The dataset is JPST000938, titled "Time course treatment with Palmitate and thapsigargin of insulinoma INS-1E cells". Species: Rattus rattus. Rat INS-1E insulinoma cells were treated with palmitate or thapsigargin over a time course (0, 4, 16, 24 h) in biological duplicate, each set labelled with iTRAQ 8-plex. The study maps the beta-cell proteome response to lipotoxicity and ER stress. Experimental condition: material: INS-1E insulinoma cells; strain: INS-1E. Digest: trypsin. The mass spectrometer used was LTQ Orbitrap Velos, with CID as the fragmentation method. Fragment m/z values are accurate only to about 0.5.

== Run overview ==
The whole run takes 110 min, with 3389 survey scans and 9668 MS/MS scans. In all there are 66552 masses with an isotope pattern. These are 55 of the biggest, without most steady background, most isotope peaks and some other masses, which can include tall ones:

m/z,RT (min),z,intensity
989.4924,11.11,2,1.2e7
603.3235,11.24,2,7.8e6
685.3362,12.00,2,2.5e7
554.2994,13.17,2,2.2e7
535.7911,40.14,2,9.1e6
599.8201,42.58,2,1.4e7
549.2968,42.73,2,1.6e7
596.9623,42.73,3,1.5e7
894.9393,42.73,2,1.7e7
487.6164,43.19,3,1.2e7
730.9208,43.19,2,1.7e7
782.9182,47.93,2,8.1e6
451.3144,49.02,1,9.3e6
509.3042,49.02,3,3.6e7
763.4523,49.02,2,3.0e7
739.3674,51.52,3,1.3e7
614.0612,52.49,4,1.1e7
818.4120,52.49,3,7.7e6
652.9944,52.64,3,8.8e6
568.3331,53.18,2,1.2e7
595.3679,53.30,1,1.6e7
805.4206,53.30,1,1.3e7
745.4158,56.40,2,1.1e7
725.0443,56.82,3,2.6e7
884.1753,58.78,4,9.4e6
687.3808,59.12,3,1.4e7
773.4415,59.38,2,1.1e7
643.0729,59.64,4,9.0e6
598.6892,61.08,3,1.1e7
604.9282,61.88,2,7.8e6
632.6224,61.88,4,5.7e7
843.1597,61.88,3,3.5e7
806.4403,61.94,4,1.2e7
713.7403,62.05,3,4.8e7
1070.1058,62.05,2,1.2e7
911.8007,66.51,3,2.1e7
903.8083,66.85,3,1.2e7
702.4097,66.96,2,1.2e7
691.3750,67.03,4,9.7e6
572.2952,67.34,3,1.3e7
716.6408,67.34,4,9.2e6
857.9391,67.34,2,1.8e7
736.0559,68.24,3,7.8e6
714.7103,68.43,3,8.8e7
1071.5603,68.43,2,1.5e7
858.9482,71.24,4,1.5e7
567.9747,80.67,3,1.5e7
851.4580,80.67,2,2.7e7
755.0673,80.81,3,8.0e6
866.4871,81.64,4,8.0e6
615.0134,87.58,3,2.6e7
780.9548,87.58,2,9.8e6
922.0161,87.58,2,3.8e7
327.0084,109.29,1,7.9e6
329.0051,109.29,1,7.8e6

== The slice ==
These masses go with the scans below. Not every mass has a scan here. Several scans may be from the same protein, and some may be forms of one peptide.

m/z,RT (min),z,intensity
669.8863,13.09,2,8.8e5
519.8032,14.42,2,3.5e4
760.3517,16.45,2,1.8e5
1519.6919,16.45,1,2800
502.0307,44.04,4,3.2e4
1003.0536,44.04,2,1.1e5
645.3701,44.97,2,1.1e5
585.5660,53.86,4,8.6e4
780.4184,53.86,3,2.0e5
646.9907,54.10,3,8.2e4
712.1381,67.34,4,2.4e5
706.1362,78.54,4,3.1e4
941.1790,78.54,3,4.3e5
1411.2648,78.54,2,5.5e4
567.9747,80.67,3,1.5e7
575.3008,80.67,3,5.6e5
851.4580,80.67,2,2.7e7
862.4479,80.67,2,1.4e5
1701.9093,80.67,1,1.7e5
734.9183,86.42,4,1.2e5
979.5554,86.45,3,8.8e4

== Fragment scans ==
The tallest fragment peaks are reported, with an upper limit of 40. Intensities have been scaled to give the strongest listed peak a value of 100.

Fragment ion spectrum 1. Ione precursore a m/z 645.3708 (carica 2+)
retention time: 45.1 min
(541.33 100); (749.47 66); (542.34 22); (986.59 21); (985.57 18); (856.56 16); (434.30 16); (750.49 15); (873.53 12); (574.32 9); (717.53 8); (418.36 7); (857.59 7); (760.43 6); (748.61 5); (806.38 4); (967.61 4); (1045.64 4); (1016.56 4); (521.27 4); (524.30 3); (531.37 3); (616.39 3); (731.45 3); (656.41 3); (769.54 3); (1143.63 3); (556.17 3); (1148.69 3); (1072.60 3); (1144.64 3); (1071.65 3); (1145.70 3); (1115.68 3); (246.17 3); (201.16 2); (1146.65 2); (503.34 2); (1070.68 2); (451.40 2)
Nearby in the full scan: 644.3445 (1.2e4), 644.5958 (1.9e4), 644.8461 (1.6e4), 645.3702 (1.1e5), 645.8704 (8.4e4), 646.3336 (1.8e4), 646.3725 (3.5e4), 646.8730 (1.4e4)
Interpretation: (+304.21)-ESLDGPIVR (near certain)
Source protein: Serine/threonine-protein kinase/endoribonuclease IRE1 (Ern1, A0A0G2K2H4, Rattus norvegicus)
Peak annotations: 541.33 is y5, 656.41 is y6 +D, 769.54 is y7 +L, 856.56 is y8 +S, 434.30 is b1 +(+304.21)-E, 521.27 is b2 +S, 749.47 is b4 +LD, 806.38 is b5 +G, 1016.56 is b7 +PI, 1115.68 is b8 +V, 524.30 is y5-NH3, 503.34 is b2-H2O, 616.39 is b3-H2O, 731.45 is b4-H2O, 542.34 is y5 isotope, 750.49 is b4 isotope, 857.59 is y8 isotope

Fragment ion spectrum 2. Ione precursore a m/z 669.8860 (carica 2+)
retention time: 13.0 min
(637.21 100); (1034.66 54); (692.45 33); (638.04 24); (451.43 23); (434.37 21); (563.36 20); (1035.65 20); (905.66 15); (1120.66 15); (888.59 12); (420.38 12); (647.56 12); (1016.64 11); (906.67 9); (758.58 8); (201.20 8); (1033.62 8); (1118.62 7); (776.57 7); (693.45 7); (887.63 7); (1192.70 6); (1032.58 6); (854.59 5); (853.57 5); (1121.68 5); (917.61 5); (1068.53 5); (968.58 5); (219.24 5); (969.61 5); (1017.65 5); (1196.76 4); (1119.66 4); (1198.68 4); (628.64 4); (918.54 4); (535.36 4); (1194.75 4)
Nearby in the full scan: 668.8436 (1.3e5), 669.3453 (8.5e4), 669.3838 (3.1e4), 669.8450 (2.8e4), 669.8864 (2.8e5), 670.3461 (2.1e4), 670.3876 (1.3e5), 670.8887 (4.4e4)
Interpretation: (+304.21)-EQTLLQFR (toss-up)
Source protein: Caspase recruitment domain family, member 14 (Card14, M0R6R8, Rattus norvegicus), if the peptide is right
Peak annotations: 563.36 is y4, 905.66 is y7 +QTL, 434.37 is b1 +(+304.21)-E, 776.57 is b4 +QTL, 887.63 is y7-H2O, 888.59 is y7-NH3, 758.58 is b4-H2O, 906.67 is y7 isotope

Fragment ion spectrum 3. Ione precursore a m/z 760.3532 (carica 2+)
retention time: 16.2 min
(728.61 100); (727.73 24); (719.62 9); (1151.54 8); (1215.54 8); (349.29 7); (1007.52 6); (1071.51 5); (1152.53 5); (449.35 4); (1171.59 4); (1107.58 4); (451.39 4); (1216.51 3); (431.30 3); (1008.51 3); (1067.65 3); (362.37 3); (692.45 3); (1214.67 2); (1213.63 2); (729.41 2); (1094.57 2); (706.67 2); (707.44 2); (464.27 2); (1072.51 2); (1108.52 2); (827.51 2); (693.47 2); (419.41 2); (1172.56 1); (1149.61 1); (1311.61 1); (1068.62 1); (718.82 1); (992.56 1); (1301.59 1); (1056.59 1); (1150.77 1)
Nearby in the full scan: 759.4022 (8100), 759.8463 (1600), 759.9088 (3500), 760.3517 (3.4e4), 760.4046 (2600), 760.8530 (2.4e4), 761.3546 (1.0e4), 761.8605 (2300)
Interpretation: (+304.21)-GSPM(+15.99)SFEDSSR (very likely)
Source protein: Ubiquitin-protein ligase E3C (Ube3c, D3ZHB7, Rattus norvegicus)
Peak annotations: 349.29 is y3 +SSR, 464.27 is y4 +D, 1071.51 is y9, 362.37 is b1 +(+304.21)-G, 449.35 is b2 +S, 1056.59 is b7, 1171.59 is b8 +D, 431.30 is b2-H2O, 1072.51 is y9 isotope, 1172.56 is b8 isotope

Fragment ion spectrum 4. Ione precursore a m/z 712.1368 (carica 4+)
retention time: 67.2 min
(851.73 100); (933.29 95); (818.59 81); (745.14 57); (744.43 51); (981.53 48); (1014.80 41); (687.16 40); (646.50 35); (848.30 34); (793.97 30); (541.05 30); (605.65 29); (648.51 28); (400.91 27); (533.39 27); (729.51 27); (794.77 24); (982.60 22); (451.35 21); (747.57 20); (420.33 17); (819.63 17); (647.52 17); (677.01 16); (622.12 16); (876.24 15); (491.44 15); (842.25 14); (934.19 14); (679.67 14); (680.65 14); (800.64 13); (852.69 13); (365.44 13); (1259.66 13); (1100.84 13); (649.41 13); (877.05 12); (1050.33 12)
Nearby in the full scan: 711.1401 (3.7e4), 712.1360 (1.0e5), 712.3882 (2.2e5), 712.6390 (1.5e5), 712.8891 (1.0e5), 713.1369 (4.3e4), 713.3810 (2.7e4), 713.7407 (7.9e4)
Interpretation: (+304.21)-K(+304.21)GDALC(+57.02)FSDVM(+15.99)HLVFIIQQ (toss-up)
Source protein: Protein O-glucosyltransferase 2 (Poglut2, A0A8I6AI78, Rattus norvegicus), if the peptide is right
Peak annotations: 648.51 is y5, 747.57 is y6 +V, 933.29 is y15^2, 744.43 is b8^2, 851.73 is b10^2 +DV, 1050.33 is b13^2 +M(+15.99)HL, 729.51 is y6-H2O, 649.41 is y5 isotope

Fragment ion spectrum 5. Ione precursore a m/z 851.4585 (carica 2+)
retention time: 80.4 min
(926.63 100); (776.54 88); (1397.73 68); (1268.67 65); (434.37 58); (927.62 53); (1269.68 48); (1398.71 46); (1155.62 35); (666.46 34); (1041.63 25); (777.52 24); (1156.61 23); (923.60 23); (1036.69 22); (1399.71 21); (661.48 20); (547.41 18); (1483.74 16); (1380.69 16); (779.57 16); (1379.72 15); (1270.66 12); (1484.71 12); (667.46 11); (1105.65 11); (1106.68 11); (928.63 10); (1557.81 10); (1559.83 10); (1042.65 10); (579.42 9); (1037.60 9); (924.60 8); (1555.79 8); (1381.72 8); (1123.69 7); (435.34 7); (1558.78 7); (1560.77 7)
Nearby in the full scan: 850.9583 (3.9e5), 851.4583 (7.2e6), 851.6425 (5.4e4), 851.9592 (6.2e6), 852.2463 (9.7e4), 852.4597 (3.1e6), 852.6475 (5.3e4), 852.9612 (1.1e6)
Interpretation: (+304.21)-ELNDFISYLQR (near certain)
Source protein: Protein disulfide-isomerase A3 (Pdia3, P11598, Rattus norvegicus)
Peak annotations: 579.42 is y4, 666.46 is y5 +S, 779.57 is y6 +I, 926.63 is y7 +F, 1041.63 is y8 +D, 1155.62 is y9 +N, 1268.67 is y10 +L, 434.37 is b1 +(+304.21)-E, 547.41 is b2 +L, 661.48 is b3 +N, 776.54 is b4 +D, 923.60 is b5 +F, 1036.69 is b6 +I, 1123.69 is b7 +S, 1105.65 is b7-H2O, 435.34 is b1 isotope, 667.46 is y5 isotope, 777.52 is b4 isotope, 924.60 is b5 isotope, 927.62 is y7 isotope, 1037.60 is b6 isotope, 1042.65 is y8 isotope, 1156.61 is y9 isotope, 1269.68 is y10 isotope

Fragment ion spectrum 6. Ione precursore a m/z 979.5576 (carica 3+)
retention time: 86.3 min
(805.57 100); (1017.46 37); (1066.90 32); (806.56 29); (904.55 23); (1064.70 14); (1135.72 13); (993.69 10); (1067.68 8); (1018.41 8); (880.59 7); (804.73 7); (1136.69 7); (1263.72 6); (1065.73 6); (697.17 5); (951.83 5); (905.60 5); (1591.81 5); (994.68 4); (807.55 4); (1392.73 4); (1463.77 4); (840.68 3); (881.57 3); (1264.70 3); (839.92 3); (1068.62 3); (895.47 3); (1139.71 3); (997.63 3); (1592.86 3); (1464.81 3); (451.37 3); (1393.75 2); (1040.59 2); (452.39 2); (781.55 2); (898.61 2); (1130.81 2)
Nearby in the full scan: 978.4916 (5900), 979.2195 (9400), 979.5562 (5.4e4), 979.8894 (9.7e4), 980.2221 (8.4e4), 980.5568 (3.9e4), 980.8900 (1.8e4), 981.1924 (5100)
Interpretation: (+304.21)-FLSEVLAAQEAQSQLLVPEQK(+304.21) (near certain)
Source protein: Inositol polyphosphate 5-phosphatase OCRL (Ocrl, D3ZGS3, Rattus norvegicus)
Peak annotations: 451.37 is y1 +K(+304.21), 805.57 is y4 +PEQ, 904.55 is y5 +V, 1130.81 is y7 +LL, 781.55 is b4, 880.59 is b5 +V, 993.69 is b6 +L, 1064.70 is b7 +A, 1135.72 is b8 +A, 1263.72 is b9 +Q, 1392.73 is b10 +E, 697.17 is b10^2, 1463.77 is b11 +A, 1591.81 is b12 +Q, 839.92 is b13^2 +S, 1066.90 is b17^2, 1017.46 is y6 or b16^2, 806.56 is y4 isotope, 881.57 is b5 isotope, 905.60 is y5 isotope, 994.68 is b6 isotope, 1065.73 is b7 isotope, 1136.69 is b8 isotope, 1264.70 is b9 isotope, 1393.75 is b10 isotope, 1464.81 is b11 isotope, 1592.86 is b12 isotope

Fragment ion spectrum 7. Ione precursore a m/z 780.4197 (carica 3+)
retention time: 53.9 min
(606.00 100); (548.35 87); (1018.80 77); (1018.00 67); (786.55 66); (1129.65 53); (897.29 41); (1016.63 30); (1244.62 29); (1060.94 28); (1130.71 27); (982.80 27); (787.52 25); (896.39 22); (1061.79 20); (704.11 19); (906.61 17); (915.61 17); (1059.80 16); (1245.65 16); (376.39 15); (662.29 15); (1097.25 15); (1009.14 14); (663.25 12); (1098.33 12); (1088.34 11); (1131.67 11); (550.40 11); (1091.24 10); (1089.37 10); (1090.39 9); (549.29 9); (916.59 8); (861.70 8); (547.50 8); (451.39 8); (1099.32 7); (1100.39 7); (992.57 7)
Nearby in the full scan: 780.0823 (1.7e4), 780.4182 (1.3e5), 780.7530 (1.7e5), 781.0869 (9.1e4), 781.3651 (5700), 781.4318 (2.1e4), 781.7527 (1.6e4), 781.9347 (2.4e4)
Interpretation: (+304.21)-AGDK(+304.21)DDITEPAVC(+57.02)ALR (near certain)
Source protein: Junction plakoglobin (Jup, Q6P0K8, Rattus norvegicus)
Peak annotations: 786.55 is y7, 915.61 is y8 +E, 1016.63 is y9 +T, 1129.65 is y10 +I, 1244.62 is y11 +D, 896.39 is y13^2 +K(+304.21)D, 982.80 is y15^2 +GD, 376.39 is b1 +(+304.21)-A, 548.35 is b3 +GD, 606.00 is b6^2 +K(+304.21)DD, 861.70 is b11^2, 704.11 is b8-H2O^2, 549.29 is b3 isotope, 787.52 is y7 isotope, 916.59 is y8 isotope, 1130.71 is y10 isotope, 1245.65 is y11 isotope

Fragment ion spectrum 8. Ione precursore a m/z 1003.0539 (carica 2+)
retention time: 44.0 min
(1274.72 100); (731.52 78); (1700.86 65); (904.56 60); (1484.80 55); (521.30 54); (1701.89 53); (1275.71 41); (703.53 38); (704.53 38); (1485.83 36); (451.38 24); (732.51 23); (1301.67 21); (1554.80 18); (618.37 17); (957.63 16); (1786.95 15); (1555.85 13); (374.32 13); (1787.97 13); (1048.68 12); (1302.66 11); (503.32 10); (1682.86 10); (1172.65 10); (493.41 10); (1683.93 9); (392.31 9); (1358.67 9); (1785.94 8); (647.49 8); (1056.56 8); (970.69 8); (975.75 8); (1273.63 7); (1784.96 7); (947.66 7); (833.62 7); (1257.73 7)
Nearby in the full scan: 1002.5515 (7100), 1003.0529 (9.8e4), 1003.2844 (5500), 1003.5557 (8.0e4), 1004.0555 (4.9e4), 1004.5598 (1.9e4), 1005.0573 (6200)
Interpretation: (+304.21)-SEPIPETNEGPVK(+304.21) (near certain)
Source protein: Protein disulfide-isomerase A3 (Pdia3, P11598, Rattus norvegicus)
Peak annotations: 451.38 is y1 +K(+304.21), 647.49 is y3 +PV, 704.53 is y4 +G, 833.62 is y5 +E, 947.66 is y6 +N, 1048.68 is y7 +T, 1274.72 is y9 +PE, 1484.80 is y11 +PI, 392.31 is b1 +(+304.21)-S, 521.30 is b2 +E, 618.37 is b3 +P, 731.52 is b4 +I, 957.63 is b6 +PE, 1172.65 is b8 +TN, 1301.67 is b9 +E, 1358.67 is b10 +G, 1554.80 is b12 +PV, 1257.73 is y9-NH3, 503.32 is b2-H2O, 493.41 is a2, 703.53 is a4, 1273.63 is a9, 732.51 is b4 isotope, 1275.71 is y9 isotope, 1302.66 is b9 isotope, 1485.83 is y11 isotope, 1555.85 is b12 isotope

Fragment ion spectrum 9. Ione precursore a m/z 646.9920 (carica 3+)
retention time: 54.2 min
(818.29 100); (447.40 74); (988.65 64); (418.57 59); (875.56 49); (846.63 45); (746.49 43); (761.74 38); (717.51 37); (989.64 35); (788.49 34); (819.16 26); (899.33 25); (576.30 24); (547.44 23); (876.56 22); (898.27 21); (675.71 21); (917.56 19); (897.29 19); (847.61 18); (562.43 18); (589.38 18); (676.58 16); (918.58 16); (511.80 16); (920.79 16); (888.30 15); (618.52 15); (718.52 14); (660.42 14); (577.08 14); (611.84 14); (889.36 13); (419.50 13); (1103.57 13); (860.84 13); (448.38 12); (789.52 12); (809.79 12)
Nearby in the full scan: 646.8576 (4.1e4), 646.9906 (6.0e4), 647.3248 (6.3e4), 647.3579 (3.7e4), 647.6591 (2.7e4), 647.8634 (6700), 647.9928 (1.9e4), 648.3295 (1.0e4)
Interpretation: (+304.21)-IFRDGEEAGAYD(-18.01)GPR (very likely)
Source protein: Protein disulfide-isomerase A3 (Pdia3, P11598, Rattus norvegicus)
Peak annotations: 589.38 is y5, 660.42 is y6 +A, 717.51 is y7 +G, 788.49 is y8 +A, 917.56 is y9 +E, 1103.57 is y11 +GE, 761.74 is y14^2 +FRD, 447.40 is b5^2, 511.80 is b6^2 +E, 576.30 is b7^2 +E, 611.84 is b8^2 +A, 547.44 is b2-H2O, 718.52 is y7 isotope, 789.52 is y8 isotope

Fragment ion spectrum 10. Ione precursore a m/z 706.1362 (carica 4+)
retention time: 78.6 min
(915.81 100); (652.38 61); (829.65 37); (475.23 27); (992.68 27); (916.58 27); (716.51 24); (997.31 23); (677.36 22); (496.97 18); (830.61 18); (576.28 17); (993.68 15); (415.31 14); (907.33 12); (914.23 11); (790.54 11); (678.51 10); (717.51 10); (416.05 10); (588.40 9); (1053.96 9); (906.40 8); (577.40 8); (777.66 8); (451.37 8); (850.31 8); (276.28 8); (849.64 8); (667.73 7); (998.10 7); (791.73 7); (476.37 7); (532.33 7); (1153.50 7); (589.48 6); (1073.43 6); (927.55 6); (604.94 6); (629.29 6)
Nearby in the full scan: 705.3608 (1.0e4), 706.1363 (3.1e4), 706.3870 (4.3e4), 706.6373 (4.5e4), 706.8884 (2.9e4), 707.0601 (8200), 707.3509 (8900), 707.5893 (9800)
Interpretation: (+304.21)-AVLQLYPENSEQLELITTQATR (very likely)
Source protein: 18S rRNA (guanine-N(7))-methyltransferase (Bud23, B1H275, Rattus norvegicus)
Peak annotations: 276.28 is y2 +TR, 576.28 is y5 +TQA, 677.36 is y6 +T, 790.54 is y7 +I, 915.81 is y16^2, 997.31 is y17^2 +Y, 1053.96 is y18^2 +L, 588.40 is b3 +(+304.21)-AVL, 716.51 is b4 +Q, 829.65 is b5 +L, 415.31 is b5^2, 992.68 is b6 +Y, 496.97 is b6^2, 1073.43 is b16^2, 906.40 is y16-H2O^2, 475.23 is y4 or b2, 577.40 is y5 isotope, 678.51 is y6 isotope, 717.51 is b4 isotope, 791.73 is y7 isotope, 830.61 is b5 isotope, 993.68 is b6 isotope

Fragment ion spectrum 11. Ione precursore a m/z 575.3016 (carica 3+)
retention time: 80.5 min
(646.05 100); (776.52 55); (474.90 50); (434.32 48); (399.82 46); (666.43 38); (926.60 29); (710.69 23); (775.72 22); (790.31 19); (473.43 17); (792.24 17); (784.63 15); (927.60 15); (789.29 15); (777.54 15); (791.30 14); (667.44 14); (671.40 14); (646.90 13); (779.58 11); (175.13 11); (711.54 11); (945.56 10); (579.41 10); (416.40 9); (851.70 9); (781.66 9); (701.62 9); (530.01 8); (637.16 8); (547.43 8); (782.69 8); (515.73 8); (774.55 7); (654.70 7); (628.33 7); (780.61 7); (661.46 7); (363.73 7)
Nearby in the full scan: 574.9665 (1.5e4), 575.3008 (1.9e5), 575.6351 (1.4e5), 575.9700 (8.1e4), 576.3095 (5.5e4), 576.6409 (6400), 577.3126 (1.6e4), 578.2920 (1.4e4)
Relative to scan 5, this peptide measures about 21.98 Da heavier. Recurring here: scan 5's b1, b2, b3, y4, y5, y6 and y7. Shifted by that mass: scan 5's b5 to 945.56.
Interpretation: (+304.21)-ELNDFISYLQR, carrying a sodium ion in place of a proton (+21.982 Da) at an undetermined site (very likely)
Source protein: Protein disulfide-isomerase A3 (Pdia3, P11598, Rattus norvegicus)
Peak annotations: 175.13 is y1 +R, 416.40 is y3 +LQ, 579.41 is y4 +Y, 666.43 is y5 +S, 779.58 is y6 +I, 926.60 is y7 +F, 646.05 is y10^2 +LND(+21.98), 434.32 is b1 +(+304.21)-E, 547.43 is b2 +L, 661.46 is b3 +N, 399.82 is b4^2 +D(+21.98), 945.56 is b5 +F, 473.43 is b5^2, 530.01 is b6^2 +I, 654.70 is b8^2 +SY, 775.72 is b10^2 +LQ, 667.44 is y5 isotope, 780.61 is y6 isotope, 927.60 is y7 isotope

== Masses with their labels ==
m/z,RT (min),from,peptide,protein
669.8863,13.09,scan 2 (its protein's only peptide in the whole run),(+304.21)-EQTLLQFR (uncertain),"Card14, if the peptide is right (rests on one peptide)"
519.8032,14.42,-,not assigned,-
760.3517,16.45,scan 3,(+304.21)-GSPM(+15.99)SFEDSSR,Ube3c
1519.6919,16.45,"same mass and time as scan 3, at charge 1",(+304.21)-GSPM(+15.99)SFEDSSR,Ube3c
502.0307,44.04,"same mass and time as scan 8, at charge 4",(+304.21)-SEPIPETNEGPVK(+304.21),Pdia3
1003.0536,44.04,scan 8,(+304.21)-SEPIPETNEGPVK(+304.21),Pdia3
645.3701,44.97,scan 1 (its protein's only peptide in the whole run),(+304.21)-ESLDGPIVR,Ern1 (rests on one peptide)
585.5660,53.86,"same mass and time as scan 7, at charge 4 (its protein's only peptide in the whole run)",(+304.21)-AGDK(+304.21)DDITEPAVC(+57.02)ALR,Jup (rests on one peptide)
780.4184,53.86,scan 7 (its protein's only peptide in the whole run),(+304.21)-AGDK(+304.21)DDITEPAVC(+57.02)ALR,Jup (rests on one peptide)
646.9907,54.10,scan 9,(+304.21)-IFRDGEEAGAYD(-18.01)GPR,Pdia3
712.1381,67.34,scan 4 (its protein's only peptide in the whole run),(+304.21)-K(+304.21)GDALC(+57.02)FSDVM(+15.99)HLVFIIQQ (uncertain),"Poglut2, if the peptide is right (rests on one peptide)"
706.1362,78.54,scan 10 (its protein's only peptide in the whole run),(+304.21)-AVLQLYPENSEQLELITTQATR,Bud23 (rests on one peptide)
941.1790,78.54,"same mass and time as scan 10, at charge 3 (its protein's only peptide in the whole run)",(+304.21)-AVLQLYPENSEQLELITTQATR,Bud23 (rests on one peptide)
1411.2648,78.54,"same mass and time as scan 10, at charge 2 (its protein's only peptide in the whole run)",(+304.21)-AVLQLYPENSEQLELITTQATR,Bud23 (rests on one peptide)
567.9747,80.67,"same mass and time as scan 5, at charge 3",(+304.21)-ELNDFISYLQR,Pdia3
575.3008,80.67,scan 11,(+304.21)-ELNDFISYLQR + a sodium ion in place of a proton (+21.982 Da) (site open),Pdia3
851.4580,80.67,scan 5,(+304.21)-ELNDFISYLQR,Pdia3
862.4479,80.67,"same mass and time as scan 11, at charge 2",(+304.21)-ELNDFISYLQR with a sodium ion in place of a proton (+21.982 Da) (unlocalised),Pdia3
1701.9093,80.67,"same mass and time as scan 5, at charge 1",(+304.21)-ELNDFISYLQR,Pdia3
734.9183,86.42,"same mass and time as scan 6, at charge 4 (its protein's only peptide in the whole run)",(+304.21)-FLSEVLAAQEAQSQLLVPEQK(+304.21),Ocrl (rests on one peptide)
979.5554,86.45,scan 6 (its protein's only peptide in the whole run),(+304.21)-FLSEVLAAQEAQSQLLVPEQK(+304.21),Ocrl (rests on one peptide)

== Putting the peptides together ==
- Scans 5, 8, 9 and 11: 3 peptides of Protein disulfide-isomerase A3 (Pdia3, P11598, Rattus norvegicus). These scans cover residues 105-119, 367-379 and 472-482 of its 505 residues.